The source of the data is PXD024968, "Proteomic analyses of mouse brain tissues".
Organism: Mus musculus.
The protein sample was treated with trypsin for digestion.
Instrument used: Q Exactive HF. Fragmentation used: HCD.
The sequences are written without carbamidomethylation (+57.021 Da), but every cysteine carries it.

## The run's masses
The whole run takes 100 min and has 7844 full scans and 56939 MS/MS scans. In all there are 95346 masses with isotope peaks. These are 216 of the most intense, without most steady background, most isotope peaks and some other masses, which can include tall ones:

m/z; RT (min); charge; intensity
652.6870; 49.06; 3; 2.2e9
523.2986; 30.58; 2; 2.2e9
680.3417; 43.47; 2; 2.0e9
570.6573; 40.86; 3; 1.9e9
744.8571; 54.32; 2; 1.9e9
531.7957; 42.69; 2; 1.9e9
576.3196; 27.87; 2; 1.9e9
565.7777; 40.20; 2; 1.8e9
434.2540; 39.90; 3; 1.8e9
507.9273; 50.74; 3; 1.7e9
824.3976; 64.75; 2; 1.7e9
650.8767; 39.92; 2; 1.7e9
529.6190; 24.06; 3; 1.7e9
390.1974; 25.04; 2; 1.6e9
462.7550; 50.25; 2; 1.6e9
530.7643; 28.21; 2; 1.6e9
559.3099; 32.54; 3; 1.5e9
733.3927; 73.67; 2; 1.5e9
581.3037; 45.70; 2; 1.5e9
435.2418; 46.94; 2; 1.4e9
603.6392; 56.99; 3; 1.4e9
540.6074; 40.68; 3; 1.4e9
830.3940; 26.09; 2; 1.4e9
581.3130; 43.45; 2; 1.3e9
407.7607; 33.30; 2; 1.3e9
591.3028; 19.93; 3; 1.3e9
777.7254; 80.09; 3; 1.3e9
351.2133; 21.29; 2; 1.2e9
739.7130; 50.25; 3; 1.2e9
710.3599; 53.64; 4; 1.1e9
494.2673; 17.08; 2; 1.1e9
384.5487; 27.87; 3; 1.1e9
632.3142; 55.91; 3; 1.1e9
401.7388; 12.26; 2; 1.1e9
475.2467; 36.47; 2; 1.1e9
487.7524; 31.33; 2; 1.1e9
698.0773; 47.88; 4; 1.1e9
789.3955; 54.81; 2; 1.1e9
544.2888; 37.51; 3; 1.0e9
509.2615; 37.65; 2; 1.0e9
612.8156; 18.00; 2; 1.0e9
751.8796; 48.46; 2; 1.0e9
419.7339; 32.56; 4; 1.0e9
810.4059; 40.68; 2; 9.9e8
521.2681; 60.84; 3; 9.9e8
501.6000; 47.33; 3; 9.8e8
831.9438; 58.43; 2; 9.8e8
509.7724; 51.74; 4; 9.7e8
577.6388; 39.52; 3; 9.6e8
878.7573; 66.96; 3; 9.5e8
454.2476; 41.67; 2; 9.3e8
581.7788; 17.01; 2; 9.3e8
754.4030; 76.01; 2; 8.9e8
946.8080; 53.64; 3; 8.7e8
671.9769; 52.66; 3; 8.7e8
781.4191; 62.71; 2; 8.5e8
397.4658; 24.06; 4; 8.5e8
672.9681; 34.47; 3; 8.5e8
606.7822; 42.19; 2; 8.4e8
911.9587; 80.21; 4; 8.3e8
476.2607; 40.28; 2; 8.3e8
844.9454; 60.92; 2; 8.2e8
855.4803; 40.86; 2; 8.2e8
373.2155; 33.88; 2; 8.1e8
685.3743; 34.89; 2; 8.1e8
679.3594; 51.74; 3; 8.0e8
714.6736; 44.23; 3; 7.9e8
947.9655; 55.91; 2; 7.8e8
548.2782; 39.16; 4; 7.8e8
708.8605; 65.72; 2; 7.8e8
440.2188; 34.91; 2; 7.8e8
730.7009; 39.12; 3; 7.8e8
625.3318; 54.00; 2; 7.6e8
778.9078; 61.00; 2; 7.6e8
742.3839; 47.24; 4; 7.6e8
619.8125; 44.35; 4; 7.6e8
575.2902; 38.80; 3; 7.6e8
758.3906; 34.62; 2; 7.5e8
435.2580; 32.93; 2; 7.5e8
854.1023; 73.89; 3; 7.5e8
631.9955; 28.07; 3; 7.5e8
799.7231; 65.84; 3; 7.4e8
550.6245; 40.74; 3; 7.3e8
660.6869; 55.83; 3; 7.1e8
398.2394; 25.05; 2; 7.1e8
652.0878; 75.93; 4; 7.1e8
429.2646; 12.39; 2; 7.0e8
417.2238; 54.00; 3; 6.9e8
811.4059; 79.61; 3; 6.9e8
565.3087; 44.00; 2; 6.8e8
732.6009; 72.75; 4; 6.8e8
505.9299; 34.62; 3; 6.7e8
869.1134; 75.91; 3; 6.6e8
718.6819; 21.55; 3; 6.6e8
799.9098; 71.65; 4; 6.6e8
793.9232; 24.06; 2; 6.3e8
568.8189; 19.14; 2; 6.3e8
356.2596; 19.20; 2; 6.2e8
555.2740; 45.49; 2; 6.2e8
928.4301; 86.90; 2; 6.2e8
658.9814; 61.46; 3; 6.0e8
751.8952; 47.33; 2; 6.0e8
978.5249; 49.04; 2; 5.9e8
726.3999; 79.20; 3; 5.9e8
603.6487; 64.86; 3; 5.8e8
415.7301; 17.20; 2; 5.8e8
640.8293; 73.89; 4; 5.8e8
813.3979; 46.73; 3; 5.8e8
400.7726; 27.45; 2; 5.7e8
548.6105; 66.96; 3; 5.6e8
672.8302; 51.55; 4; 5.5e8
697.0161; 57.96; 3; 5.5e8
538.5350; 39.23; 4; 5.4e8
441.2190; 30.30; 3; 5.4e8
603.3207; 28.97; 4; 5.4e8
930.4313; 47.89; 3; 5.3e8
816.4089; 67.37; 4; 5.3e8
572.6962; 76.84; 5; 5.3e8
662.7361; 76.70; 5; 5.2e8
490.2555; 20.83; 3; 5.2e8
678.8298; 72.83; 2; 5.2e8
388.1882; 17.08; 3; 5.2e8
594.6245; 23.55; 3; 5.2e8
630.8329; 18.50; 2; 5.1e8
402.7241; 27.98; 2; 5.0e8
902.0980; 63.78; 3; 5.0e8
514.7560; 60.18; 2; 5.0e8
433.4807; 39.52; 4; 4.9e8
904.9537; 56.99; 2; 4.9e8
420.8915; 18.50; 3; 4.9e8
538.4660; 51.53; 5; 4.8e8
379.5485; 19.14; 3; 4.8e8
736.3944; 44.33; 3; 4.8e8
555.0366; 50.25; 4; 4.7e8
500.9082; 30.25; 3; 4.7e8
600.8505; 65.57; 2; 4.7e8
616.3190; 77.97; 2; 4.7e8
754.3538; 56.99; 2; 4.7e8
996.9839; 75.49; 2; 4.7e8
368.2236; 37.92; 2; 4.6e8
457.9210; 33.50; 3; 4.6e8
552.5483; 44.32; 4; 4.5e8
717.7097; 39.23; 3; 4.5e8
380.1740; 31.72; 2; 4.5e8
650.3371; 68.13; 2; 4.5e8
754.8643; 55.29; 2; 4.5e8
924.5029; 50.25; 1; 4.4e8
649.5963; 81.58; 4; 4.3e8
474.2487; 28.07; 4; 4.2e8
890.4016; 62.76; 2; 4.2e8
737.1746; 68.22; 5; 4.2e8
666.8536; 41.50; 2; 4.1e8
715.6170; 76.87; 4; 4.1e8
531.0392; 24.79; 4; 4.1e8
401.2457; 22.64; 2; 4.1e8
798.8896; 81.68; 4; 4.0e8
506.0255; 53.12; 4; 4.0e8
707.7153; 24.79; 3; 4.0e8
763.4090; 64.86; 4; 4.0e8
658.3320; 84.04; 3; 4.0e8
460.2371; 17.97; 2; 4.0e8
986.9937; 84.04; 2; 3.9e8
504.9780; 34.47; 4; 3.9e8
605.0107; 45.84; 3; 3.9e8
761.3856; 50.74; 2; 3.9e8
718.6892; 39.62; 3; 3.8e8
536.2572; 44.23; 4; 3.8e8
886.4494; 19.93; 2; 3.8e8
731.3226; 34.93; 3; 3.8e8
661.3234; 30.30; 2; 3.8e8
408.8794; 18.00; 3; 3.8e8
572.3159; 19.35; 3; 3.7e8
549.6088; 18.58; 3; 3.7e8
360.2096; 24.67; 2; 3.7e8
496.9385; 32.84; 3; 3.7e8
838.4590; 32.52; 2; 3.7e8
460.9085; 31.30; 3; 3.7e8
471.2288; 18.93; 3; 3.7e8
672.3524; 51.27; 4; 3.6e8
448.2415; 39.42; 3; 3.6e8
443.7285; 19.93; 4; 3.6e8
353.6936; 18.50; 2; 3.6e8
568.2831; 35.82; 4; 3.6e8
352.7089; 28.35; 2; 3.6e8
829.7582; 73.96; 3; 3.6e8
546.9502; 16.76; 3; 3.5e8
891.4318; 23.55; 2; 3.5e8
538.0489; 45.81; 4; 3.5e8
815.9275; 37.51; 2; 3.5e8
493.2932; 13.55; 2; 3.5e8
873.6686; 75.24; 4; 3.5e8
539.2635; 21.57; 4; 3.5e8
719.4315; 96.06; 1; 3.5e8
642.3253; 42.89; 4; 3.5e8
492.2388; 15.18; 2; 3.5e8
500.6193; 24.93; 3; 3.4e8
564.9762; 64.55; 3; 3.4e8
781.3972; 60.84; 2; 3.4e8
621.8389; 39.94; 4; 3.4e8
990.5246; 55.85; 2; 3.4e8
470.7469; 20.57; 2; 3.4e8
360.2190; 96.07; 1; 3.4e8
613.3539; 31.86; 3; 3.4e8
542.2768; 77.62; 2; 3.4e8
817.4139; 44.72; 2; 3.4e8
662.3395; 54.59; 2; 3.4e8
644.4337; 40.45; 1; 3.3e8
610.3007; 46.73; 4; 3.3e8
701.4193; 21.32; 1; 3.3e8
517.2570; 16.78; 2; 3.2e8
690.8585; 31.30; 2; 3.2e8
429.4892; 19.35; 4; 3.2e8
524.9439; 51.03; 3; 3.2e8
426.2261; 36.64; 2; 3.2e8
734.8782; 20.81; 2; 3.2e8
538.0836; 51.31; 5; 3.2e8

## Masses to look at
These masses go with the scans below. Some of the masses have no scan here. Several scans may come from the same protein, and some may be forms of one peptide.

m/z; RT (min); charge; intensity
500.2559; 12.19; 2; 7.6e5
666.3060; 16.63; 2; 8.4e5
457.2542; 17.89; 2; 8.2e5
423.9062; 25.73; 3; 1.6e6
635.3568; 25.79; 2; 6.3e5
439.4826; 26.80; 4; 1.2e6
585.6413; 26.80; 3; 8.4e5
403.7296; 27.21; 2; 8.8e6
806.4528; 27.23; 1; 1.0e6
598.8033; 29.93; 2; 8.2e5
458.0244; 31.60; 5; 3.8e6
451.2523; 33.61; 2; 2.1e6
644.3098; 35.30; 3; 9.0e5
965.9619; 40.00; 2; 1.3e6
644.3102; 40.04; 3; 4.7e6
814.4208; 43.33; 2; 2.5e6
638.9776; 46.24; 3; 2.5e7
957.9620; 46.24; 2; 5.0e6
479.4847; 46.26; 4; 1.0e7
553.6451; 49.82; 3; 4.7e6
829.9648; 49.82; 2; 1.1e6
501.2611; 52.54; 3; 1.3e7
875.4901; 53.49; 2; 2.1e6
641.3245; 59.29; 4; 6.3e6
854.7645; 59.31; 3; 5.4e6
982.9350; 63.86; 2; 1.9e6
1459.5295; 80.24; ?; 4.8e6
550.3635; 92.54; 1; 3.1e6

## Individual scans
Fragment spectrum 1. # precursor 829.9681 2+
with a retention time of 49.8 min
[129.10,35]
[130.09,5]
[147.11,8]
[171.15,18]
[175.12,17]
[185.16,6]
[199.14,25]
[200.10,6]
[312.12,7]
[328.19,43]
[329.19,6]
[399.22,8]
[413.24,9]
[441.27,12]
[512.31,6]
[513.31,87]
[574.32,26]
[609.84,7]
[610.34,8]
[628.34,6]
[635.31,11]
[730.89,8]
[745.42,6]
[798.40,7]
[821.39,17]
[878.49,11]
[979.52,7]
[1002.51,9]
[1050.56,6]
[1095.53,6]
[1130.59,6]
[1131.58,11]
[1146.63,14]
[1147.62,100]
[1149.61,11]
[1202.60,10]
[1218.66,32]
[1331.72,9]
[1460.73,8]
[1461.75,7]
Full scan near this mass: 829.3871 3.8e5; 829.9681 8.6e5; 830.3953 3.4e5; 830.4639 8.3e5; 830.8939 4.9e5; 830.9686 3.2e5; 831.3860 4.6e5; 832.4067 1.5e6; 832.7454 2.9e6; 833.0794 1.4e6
Likeliest peptide: VVEIAPATHLDPQLR
Probability correct: 0.99
Runners-up: -
Explained peaks:
* 1147.62 = y(10)
* 513.31 = y(4)
* 328.19 = b(3)
* 1218.66 = y(11)
* 574.32 = y(10)^2+
* 199.14 = b(2)
* 171.15 = a(2)
* 175.12 = y(1)
* 1146.63 = b(11)
* 441.27 = b(4)
* 878.49 = y(7)
* 635.31 = PATHLD internal
* 413.24 = VEIA internal
* 1331.72 = y(12)
* 730.89 = y(13)^2+
* 610.34 = y(5)-H2O
* 979.52 = y(8)
* 609.84 = y(11)^2+
* 628.34 = y(5)
* 1050.56 = y(9)
* 512.31 = b(5)
* 1130.59 = y(10)-NH3

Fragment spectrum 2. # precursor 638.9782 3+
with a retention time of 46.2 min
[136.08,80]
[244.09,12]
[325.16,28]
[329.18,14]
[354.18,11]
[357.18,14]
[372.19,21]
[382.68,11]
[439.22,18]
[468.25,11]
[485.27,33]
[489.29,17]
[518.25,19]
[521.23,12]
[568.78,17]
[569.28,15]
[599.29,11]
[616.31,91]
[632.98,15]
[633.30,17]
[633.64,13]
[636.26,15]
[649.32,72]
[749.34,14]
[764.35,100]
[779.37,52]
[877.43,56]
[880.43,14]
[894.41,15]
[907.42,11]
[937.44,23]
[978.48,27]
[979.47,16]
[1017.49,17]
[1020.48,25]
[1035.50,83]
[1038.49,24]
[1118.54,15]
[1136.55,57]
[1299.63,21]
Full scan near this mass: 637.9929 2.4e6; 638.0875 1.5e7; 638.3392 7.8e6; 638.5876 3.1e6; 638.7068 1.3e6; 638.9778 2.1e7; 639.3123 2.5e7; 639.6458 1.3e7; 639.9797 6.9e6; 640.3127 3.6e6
Likeliest peptide: KGADIMYTGTLDCWRK
Probability correct: 0.99
Runners-up: -
Explained peaks:
* 764.35 = y(5)
* 616.31 = b(6)
* 1035.50 = y(8)
* 136.08 = Imm-Y
* 649.32 = y(4)
* 1136.55 = y(9)
* 877.43 = y(6)
* 779.37 = b(7)
* 485.27 = b(5)
* 325.16 = y(4)^2+
* 978.48 = y(7)
* 1020.48 = b(10)-H2O
* 1038.49 = b(10)
* 937.44 = b(9)
* 372.19 = b(4)
* 518.25 = y(8)^2+
* 439.22 = y(6)^2+
* 633.30 = precursor-NH3^3+
* 1017.49 = y(8)-H2O
* 568.78 = y(9)^2+
* 489.29 = y(3)
* 632.98 = precursor-H2O^3+
* 1118.54 = y(9)-H2O
* 357.18 = GADI internal
* 880.43 = b(8)
* 244.09 = GAD internal
* 382.68 = y(5)^2+
* 468.25 = b(5)-NH3
* 354.18 = b(4)-H2O
* 599.29 = b(6)-NH3

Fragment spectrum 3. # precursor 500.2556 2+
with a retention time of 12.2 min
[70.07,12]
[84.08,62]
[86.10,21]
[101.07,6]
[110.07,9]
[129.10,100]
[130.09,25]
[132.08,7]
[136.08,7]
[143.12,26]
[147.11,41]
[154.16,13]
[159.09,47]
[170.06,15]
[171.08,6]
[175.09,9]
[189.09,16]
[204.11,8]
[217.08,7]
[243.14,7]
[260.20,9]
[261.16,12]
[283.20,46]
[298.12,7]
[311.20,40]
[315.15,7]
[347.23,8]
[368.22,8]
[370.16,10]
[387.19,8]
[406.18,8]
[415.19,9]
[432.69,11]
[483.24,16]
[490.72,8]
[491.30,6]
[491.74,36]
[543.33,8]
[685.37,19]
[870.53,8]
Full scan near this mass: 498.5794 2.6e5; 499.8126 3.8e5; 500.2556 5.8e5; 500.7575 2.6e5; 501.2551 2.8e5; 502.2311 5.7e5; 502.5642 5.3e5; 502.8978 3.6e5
Likeliest peptide: WQNSHSIK
Probability correct: 0.99
Runners-up: -
Explained peaks:
* 129.10 = y(1)-H2O
* 84.08 = Imm-K-NH3
* 159.09 = Imm-W
* 147.11 = y(1)
* 491.74 = precursor-NH3^2+
* 130.09 = y(1)-NH3
* 86.10 = Imm-L/I
* 685.37 = y(6)
* 110.07 = Imm-H
* 260.20 = y(2)
* 347.23 = y(3)
* 298.12 = b(2)-NH3
* 315.15 = b(2)
* 101.07 = Imm-Q

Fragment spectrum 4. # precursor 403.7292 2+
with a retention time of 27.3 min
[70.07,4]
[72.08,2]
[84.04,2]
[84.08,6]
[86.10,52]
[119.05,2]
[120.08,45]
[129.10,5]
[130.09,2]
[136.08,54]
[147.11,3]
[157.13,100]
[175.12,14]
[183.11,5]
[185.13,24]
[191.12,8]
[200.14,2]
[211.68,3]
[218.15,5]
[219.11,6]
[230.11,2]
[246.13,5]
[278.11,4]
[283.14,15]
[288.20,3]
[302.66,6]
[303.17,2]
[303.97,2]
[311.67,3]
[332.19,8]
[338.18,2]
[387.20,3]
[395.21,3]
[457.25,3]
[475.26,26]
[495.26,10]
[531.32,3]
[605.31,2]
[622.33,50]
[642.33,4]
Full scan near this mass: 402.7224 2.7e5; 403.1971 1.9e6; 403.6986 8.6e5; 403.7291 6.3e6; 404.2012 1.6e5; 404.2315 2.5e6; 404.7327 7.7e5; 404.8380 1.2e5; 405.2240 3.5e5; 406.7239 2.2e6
Likeliest peptide: AIFATQR
Probability correct: 0.95
Runners-up: -
Explained peaks:
* 157.13 = a(2)
* 86.10 = Imm-L/I
* 622.33 = y(5)
* 120.08 = Imm-F
* 475.26 = y(4)
* 185.13 = b(2)
* 175.12 = y(1)
* 332.19 = b(3)
* 191.12 = FA-CO internal
* 302.66 = y(5)-H2O^2+
* 219.11 = FA internal
* 395.21 = precursor-NH3^2+
* 387.20 = y(3)-NH3
* 311.67 = y(5)^2+
* 457.25 = y(4)-H2O
* 84.04 = Imm-Q-NH3
* 230.11 = TQ internal
* 605.31 = y(5)-NH3

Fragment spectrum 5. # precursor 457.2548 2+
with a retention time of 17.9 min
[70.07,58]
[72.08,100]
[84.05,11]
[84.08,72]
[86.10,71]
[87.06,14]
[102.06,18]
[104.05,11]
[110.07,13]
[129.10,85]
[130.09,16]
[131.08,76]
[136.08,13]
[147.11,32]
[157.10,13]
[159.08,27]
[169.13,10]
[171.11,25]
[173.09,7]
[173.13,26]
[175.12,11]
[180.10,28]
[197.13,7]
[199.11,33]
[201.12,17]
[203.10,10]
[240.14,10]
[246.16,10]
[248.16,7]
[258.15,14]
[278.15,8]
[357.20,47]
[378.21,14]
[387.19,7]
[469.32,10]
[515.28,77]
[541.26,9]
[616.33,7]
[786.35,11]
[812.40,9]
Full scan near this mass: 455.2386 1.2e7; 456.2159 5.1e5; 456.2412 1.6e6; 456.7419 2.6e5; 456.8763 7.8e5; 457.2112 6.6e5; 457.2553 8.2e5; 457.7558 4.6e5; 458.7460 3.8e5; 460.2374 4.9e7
Likeliest peptide: LSPTPPSSK
Probability correct: 0.99
Runners-up: -
Explained peaks:
* 129.10 = y(1)-H2O
* 515.28 = y(5)
* 84.08 = Imm-K-NH3
* 86.10 = Imm-L/I
* 70.07 = Imm-P
* 357.20 = y(7)^2+
* 147.11 = y(1)
* 173.13 = a(2)
* 201.12 = b(2)
* 130.09 = y(1)-NH3
* 258.15 = y(5)^2+
* 616.33 = y(6)

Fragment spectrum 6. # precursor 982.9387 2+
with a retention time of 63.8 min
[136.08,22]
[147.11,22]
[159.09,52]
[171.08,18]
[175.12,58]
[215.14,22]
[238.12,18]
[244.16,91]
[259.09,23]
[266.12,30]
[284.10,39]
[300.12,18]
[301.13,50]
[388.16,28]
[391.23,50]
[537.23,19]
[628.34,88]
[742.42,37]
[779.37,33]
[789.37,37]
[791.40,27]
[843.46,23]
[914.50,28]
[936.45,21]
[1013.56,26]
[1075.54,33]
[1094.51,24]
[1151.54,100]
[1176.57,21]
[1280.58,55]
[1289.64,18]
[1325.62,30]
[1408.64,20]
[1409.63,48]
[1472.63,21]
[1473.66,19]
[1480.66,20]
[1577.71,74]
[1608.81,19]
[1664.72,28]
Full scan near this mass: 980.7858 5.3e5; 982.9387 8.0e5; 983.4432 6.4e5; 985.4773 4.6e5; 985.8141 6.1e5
Likeliest peptide: WNSPAEEGLSDCEVFPK
Probability correct: 0.99
Runners-up: -
Explained peaks:
* 1151.54 = y(10)
* 244.16 = y(2)
* 1577.71 = y(14)
* 1280.58 = y(11)
* 159.09 = Imm-W
* 391.23 = y(3)
* 301.13 = b(2)
* 1409.63 = y(12)
* 284.10 = b(2)-NH3
* 789.37 = y(14)^2+
* 779.37 = y(6)
* 1664.72 = y(15)
* 388.16 = b(3)
* 1094.51 = y(9)
* 259.09 = EE internal
* 147.11 = y(1)
* 1480.66 = y(13)

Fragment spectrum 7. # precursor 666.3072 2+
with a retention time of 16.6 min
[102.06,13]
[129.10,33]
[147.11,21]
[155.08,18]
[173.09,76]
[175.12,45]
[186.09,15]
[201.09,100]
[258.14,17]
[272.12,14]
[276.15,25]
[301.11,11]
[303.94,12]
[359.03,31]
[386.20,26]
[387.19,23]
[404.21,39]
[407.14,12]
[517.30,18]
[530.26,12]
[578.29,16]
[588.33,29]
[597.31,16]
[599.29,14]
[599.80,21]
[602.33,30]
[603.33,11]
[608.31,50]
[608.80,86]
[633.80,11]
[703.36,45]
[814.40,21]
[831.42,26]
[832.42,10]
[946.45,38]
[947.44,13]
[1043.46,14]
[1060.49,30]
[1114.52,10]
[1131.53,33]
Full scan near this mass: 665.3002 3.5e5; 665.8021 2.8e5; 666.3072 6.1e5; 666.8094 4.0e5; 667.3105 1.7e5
Likeliest peptide: AEANDQDAIQEK
Probability correct: 0.99
Runners-up: -
Explained peaks:
* 201.09 = b(2)
* 173.09 = a(2)
* 703.36 = y(6)
* 404.21 = y(3)
* 946.45 = y(8)
* 129.10 = y(1)-H2O
* 1131.53 = y(10)
* 1060.49 = y(9)
* 588.33 = y(5)
* 831.42 = y(7)
* 386.20 = y(3)-H2O
* 276.15 = y(2)
* 387.19 = y(3)-NH3
* 814.40 = y(7)-NH3
* 147.11 = y(1)
* 517.30 = y(4)
* 258.14 = y(2)-H2O
* 186.09 = AN internal
* 1043.46 = y(9)-NH3
* 272.12 = b(3)
* 102.06 = Imm-E
* 301.11 = AND internal
* 1114.52 = y(10)-NH3

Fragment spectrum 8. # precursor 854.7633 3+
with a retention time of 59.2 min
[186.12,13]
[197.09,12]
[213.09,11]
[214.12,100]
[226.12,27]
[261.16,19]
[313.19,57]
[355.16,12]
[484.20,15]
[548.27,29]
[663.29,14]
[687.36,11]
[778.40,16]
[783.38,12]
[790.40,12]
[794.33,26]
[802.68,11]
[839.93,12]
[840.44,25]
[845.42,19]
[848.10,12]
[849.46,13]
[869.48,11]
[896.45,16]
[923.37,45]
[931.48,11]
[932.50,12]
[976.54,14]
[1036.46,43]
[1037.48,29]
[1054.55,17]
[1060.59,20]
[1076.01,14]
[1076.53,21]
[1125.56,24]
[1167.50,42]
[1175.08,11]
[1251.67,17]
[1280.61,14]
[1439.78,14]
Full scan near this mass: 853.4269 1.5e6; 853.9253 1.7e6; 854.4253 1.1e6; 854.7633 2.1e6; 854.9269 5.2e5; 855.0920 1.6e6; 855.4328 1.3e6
Likeliest peptide: VNVVEQEKIDKLMIEMDGTENK
Probability correct: 0.99
Runners-up: -
Explained peaks:
* 214.12 = b(2)
* 313.19 = b(3)
* 923.37 = y(8)
* 1036.46 = y(9)
* 1167.50 = y(10)
* 548.27 = y(5)
* 794.33 = y(7)
* 1125.56 = y(19)^2+
* 1076.53 = y(18)^2+ isotope
* 261.16 = y(2)
* 663.29 = y(6)
* 1076.01 = y(18)^2+
* 1280.61 = y(11)
* 186.12 = a(2)
* 197.09 = b(2)-NH3
* 1175.08 = y(20)^2+

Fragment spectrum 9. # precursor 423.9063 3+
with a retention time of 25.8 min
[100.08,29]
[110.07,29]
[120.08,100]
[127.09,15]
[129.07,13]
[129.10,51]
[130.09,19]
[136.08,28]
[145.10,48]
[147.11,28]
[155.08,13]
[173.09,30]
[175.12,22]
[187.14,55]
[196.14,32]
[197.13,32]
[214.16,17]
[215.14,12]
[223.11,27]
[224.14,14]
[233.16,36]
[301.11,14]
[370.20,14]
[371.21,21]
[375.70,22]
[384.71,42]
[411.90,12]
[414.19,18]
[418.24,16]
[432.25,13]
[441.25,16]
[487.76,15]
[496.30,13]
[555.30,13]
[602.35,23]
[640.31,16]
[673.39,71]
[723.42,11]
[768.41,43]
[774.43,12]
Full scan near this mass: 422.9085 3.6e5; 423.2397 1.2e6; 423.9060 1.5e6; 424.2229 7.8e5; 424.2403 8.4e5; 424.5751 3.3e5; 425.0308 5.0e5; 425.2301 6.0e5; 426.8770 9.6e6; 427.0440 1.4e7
Likeliest peptide: QIFLGGVDRHK
Probability correct: 0.90
Runners-up: -
Explained peaks:
* 120.08 = Imm-F
* 129.10 = y(1)-H2O
* 768.41 = y(7)
* 384.71 = y(7)^2+
* 110.07 = Imm-H
* 147.11 = y(1)
* 375.70 = y(7)-H2O^2+
* 371.21 = b(3)-H2O
* 130.09 = y(1)-NH3
* 214.16 = a(2)
* 441.25 = y(8)^2+
* 224.14 = b(2)-H2O
* 432.25 = y(8)-H2O^2+
* 555.30 = y(4)

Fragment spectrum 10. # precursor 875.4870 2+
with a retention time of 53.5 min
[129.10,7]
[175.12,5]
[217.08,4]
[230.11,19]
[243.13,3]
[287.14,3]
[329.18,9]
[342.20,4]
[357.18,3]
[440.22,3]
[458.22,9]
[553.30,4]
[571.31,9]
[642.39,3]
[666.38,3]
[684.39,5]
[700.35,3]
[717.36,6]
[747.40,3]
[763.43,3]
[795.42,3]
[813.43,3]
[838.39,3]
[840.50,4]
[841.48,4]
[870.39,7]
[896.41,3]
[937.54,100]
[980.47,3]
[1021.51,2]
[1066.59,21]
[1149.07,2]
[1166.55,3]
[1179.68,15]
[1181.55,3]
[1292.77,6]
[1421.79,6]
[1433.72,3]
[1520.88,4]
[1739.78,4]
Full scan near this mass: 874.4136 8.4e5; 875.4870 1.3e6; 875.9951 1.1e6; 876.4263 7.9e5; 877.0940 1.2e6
Likeliest peptide: TQVELLEPPTPELKR
Probability correct: 0.99
Runners-up: -
Explained peaks:
* 937.54 = y(8)
* 1066.59 = y(9)
* 230.11 = b(2)
* 1179.68 = y(10)
* 458.22 = b(4)
* 329.18 = b(3)
* 571.31 = b(5)
* 1292.77 = y(11)
* 1421.79 = y(12)
* 684.39 = b(6)
* 175.12 = y(1)
* 342.20 = VEL internal
* 553.30 = b(5)-H2O
* 840.50 = y(7)
* 1520.88 = y(13)
* 813.43 = b(7)
* 666.38 = b(6)-H2O
* 440.22 = b(4)-H2O
* 795.42 = b(7)-H2O
* 243.13 = EL internal
* 642.39 = y(5)
* 357.18 = QVE internal

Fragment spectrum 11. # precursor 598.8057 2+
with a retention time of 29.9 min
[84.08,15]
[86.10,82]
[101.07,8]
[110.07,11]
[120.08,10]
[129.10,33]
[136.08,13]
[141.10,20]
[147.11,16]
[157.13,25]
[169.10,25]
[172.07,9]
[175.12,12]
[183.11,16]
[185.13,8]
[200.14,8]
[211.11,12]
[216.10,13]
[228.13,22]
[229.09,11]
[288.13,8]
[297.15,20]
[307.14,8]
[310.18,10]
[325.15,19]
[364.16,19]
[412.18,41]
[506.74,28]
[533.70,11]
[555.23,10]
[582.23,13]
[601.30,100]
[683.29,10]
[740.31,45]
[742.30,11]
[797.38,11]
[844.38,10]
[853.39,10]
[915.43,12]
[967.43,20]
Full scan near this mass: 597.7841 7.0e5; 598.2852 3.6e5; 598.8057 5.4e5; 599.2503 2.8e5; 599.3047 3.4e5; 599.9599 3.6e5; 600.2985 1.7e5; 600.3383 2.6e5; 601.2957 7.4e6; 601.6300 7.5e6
Likeliest peptide: ALPAQDPPMEK
Probability correct: 0.90
Runners-up: -
Explained peaks:
* 601.30 = y(5)
* 86.10 = Imm-L/I
* 412.18 = PAQD internal
* 129.10 = y(1)-H2O
* 506.74 = y(9)^2+
* 157.13 = a(2)
* 297.15 = PAQ internal
* 147.11 = y(1)
* 84.08 = Imm-K-NH3
* 915.43 = y(8)
* 844.38 = y(7)
* 185.13 = b(2)
* 101.07 = Imm-Q
Probably co-isolated: LNGGLGTSMGCK (2+), giving b(2) 228.13, y(2) 307.14, y(3) 364.16, y(5) 582.23, y(6) 683.29, y(7) 740.31, y(8) 853.39, y(10) 967.43

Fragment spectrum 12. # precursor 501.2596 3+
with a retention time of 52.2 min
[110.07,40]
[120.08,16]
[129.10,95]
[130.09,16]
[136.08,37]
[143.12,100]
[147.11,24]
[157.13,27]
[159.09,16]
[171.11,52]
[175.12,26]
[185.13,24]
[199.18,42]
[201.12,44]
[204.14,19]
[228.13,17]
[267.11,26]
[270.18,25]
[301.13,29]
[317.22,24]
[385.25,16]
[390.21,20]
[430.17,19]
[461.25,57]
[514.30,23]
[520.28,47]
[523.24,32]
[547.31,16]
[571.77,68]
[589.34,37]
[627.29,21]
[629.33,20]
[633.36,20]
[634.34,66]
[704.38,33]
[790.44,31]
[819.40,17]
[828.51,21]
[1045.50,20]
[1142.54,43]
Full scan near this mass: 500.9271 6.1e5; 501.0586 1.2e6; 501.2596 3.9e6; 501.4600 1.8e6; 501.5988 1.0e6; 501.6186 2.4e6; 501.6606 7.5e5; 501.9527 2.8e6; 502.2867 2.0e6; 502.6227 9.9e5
Likeliest peptide: unassigned
A peptide near this m/z would explain some peaks: AVGIVATTGVSTEIGK (3+), giving y(1) 147.11, b(2) 171.11, y(2) 204.14, b(3) 228.13, y(3) 317.22, y(5) 547.31, y(6) 634.34, y(8) 790.44

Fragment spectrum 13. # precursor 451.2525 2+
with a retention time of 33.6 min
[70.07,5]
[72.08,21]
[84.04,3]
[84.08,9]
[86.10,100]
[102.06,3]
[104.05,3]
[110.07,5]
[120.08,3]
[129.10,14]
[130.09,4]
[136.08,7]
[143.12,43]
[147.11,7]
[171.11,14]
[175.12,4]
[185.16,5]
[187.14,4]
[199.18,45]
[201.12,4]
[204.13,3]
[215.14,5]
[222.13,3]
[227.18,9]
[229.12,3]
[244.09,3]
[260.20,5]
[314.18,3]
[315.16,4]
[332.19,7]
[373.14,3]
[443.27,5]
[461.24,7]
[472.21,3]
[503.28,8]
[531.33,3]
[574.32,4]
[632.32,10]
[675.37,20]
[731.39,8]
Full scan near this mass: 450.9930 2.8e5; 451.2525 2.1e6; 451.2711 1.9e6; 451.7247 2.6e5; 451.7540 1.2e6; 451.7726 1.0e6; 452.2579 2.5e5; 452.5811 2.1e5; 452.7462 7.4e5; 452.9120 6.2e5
Likeliest peptide: GLVENELK
Probability correct: 0.99
Runners-up: -
Explained peaks:
* 86.10 = Imm-L/I
* 143.12 = a(2)
* 72.08 = Imm-V
* 171.11 = b(2)
* 129.10 = y(1)-H2O
* 632.32 = y(5)
* 84.08 = Imm-K-NH3
* 731.39 = y(6)
* 503.28 = y(4)
* 147.11 = y(1)
* 260.20 = y(2)
* 130.09 = y(1)-NH3
* 201.12 = VE-CO internal
* 244.09 = EN internal
* 373.14 = ENE internal
* 229.12 = VE internal
* 102.06 = Imm-E
* 84.04 = Imm-E-H2O
Probably co-isolated: LITLEQGK (2+), giving y(2) 204.13, b(2) 227.18, y(3) 332.19, y(4) 461.24, y(5) 574.32, y(6) 675.37

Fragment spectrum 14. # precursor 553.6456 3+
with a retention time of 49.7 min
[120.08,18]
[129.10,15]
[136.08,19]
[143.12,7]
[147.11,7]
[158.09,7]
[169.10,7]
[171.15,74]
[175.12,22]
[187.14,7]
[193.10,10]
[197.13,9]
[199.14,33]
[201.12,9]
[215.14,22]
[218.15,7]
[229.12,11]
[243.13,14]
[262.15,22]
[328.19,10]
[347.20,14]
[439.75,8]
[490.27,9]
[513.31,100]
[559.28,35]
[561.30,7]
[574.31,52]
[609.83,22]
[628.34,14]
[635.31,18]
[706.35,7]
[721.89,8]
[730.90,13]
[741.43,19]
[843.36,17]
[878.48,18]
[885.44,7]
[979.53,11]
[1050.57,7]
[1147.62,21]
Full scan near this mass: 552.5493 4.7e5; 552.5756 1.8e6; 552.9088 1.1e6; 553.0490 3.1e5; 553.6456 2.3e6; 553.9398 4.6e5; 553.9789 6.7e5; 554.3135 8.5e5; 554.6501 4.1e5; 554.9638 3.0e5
The same neutral mass as scan 1, in a different charge state and at about the same time. The peaks in common include scan 1's y(5), y(7), y(8), y(9), y(10), y(10)^2+, y(11)^2+ and y(13)^2+.
Likeliest peptide: VVEIAPATHLDPQLR
Probability correct: 0.99
Runners-up: -
Explained peaks:
* 513.31 = y(4)
* 171.15 = a(2)
* 574.31 = y(10)^2+
* 199.14 = b(2)
* 609.83 = y(11)^2+
* 215.14 = EI-CO internal
* 175.12 = y(1)
* 1147.62 = y(10)
* 741.43 = y(6)
* 635.31 = PATHLD internal
* 878.48 = y(7)
* 243.13 = EI internal
* 628.34 = y(5)
* 730.90 = y(13)^2+
* 229.12 = VE internal
* 979.53 = y(8)
* 328.19 = b(3)
* 201.12 = VE-CO internal
* 490.27 = y(8)^2+
* 439.75 = y(7)^2+
* 721.89 = y(13)-H2O^2+
* 158.09 = y(1)-NH3
* 169.10 = AP internal
* 1050.57 = y(9)

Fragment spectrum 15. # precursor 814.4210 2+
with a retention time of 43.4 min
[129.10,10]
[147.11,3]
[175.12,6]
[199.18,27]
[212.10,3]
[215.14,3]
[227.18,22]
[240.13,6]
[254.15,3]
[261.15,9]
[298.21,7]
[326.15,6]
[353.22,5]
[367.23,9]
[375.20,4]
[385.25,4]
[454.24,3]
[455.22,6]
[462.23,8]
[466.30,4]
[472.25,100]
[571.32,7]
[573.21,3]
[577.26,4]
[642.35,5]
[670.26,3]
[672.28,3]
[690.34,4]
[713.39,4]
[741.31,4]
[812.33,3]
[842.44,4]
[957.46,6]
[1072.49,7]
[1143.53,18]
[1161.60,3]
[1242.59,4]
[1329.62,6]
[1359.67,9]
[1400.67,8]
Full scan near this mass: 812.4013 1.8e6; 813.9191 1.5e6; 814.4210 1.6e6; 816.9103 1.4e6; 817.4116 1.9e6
Likeliest peptide: unknown
A peptide near this m/z would explain some peaks: LIASVADDEAAVPNNK (2+), giving y(1) 147.11, b(2) 227.18, y(2) 261.15, b(3) 298.21, y(3) 375.20, b(4) 385.25, y(4) 472.25, y(5) 571.32, y(6) 642.35, y(7) 713.39, y(8) 842.44, y(9) 957.46, y(10) 1072.49, y(11) 1143.53, y(13) 1329.62, y(14) 1400.67

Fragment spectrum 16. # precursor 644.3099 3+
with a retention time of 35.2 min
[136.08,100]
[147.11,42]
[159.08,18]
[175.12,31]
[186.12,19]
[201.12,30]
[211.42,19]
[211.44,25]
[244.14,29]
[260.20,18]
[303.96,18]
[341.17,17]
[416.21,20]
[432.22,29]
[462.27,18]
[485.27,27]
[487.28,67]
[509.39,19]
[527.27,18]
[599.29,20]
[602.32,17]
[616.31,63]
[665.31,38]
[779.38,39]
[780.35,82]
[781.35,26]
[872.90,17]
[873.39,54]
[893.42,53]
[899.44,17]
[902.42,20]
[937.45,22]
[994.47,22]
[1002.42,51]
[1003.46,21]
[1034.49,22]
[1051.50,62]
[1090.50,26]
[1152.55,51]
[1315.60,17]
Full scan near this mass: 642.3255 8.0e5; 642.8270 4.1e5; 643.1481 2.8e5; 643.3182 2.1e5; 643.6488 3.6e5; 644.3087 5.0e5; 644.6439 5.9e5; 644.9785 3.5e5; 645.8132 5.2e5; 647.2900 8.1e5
Against scan 2, the neutral mass is about 16.00 Da heavier. Shared peaks include that scan's b(5), b(6), b(7) and b(9). Shifted by that mass: that scan's y(4) to 665.31, y(5) to 780.35, y(6) to 893.42, y(7) to 994.47, y(8) to 1051.50.
Likeliest peptide: KGADIMYTGTLDCW(ox)RK
Probability correct: 0.75
Runners-up: -
Explained peaks:
* 136.08 = Imm-Y
* 780.35 = y(5)
* 487.28 = y(3)-H2O
* 616.31 = b(6)
* 1051.50 = y(8)
* 873.39 = y(14)^2+
* 893.42 = y(6)
* 1152.55 = y(9)
* 147.11 = y(1)
* 779.38 = b(7)
* 665.31 = y(4)
* 485.27 = b(5)
* 937.45 = b(9)
* 994.47 = y(7)
* 599.29 = b(6)-NH3
* 186.12 = b(2)
* 159.08 = TG internal
* 1315.60 = y(10)

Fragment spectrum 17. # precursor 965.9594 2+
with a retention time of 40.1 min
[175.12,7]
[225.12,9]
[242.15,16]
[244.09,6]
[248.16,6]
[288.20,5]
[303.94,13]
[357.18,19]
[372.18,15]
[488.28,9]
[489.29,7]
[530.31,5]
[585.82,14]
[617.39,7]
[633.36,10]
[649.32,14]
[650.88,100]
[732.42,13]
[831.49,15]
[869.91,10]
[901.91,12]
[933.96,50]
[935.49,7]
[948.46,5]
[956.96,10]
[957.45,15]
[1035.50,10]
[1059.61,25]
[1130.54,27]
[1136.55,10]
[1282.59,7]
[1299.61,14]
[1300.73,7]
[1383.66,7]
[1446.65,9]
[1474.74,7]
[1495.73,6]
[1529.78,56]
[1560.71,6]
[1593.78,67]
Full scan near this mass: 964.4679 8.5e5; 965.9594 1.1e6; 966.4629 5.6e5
Compared with scan 2, this peptide measures about 15.99 Da heavier. The peaks in common include that scan's b(4), y(3), y(4), y(8) and y(9).
Likeliest peptide: KGADIM(ox)YTGTLDCWRK
Probability correct: 0.99
Runners-up: -
Explained peaks:
* 933.96 = precursor-CH4SO^2+
* 372.18 = b(4)
* 957.45 = precursor-NH3^2+
* 649.32 = y(4)
* 1299.61 = y(10)
* 901.91 = y(15)^2+
* 956.96 = precursor-H2O^2+
* 869.91 = y(15)-CH4SO^2+
* 1035.50 = y(8)
* 1136.55 = y(9)
* 1446.65 = y(11)
* 1282.59 = b(12)
* 489.29 = y(3)
* 1495.73 = y(12)-CH4SO

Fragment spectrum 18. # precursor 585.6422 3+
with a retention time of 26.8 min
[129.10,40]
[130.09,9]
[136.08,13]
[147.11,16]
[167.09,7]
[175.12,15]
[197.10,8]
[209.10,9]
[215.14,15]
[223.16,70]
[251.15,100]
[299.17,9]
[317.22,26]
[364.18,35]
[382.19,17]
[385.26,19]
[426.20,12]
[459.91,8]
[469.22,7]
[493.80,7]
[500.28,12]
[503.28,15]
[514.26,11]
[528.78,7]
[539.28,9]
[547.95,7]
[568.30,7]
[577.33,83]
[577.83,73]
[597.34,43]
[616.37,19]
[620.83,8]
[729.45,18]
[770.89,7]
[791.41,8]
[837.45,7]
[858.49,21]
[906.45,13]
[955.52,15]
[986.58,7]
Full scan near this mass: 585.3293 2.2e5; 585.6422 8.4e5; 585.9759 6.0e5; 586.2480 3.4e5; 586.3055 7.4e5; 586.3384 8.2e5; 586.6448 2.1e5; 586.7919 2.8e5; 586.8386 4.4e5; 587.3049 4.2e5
Likeliest peptide: LTYHAHLQGHPDLPR
Probability correct: 0.99
Runners-up: -
Explained peaks:
* 597.34 = y(5)
* 385.26 = y(3)
* 215.14 = b(2)
* 175.12 = y(1)
* 136.08 = Imm-Y
* 500.28 = y(4)
* 514.26 = y(13)^3+
* 299.17 = y(5)^2+
* 791.41 = y(7)
* 620.83 = y(11)^2+
* 459.91 = y(12)^3+
* 770.89 = y(13)^2+
* 547.95 = y(14)^3+
Probably co-isolated: QGKEIIADGLK (2+), giving y(1) 147.11, y(3) 317.22, y(5) 503.28, y(6) 616.37, y(7) 729.45, y(8) 858.49, y(9) 986.58

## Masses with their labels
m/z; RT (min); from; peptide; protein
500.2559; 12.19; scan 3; WQNSHSIK; Ube2v1
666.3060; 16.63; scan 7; AEANDQDAIQEK; Myot
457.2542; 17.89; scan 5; LSPTPPSSK; Naca
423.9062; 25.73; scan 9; QIFLGGVDRHK; Slc25a4
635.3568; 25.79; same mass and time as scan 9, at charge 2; QIFLGGVDRHK; Slc25a4
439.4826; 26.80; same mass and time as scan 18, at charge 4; LTYHAHLQGHPDLPR; Sgca
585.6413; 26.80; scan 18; LTYHAHLQGHPDLPR; Sgca
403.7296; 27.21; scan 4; AIFATQR; Gys1
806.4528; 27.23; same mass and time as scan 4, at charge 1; AIFATQR; Gys1
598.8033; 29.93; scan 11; ALPAQDPPMEK; Hspb7
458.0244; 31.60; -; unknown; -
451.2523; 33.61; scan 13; GLVENELK; Lmcd1
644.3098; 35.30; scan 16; KGADIMYTGTLDCW(ox)RK (uncertain); Slc25a4, if the peptide is right
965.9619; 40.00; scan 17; KGADIM(ox)YTGTLDCWRK; Slc25a4
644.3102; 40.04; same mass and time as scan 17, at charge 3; KGADIM(ox)YTGTLDCWRK; Slc25a4
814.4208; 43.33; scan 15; unknown; -
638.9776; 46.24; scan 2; KGADIMYTGTLDCWRK; Slc25a4
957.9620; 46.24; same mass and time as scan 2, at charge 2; KGADIMYTGTLDCWRK; Slc25a4
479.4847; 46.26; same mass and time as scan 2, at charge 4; KGADIMYTGTLDCWRK; Slc25a4
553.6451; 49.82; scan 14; VVEIAPATHLDPQLR; Pc
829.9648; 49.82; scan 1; VVEIAPATHLDPQLR; Pc
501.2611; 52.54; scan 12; unknown; -
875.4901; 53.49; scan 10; TQVELLEPPTPELKR; Gys1
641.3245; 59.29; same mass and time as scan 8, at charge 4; VNVVEQEKIDKLMIEMDGTENK; Eno1
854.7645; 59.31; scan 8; VNVVEQEKIDKLMIEMDGTENK; Eno1
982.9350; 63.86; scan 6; WNSPAEEGLSDCEVFPK; Hspa4
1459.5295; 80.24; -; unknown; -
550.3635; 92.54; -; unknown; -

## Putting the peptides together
- Scans 2, 9 and 17: 2 peptides of ADP/ATP translocase 1 (Slc25a4, P48962). These scans cover residues 97-107 and 245-260 of its 298 residues. Scan 16 may belong here too.
- Scans 4 and 10: 2 peptides of Glycogen [starch] synthase, muscle (Gys1, Q9Z1E4). These scans cover residues 75-89 and 431-437 of its 738 residues.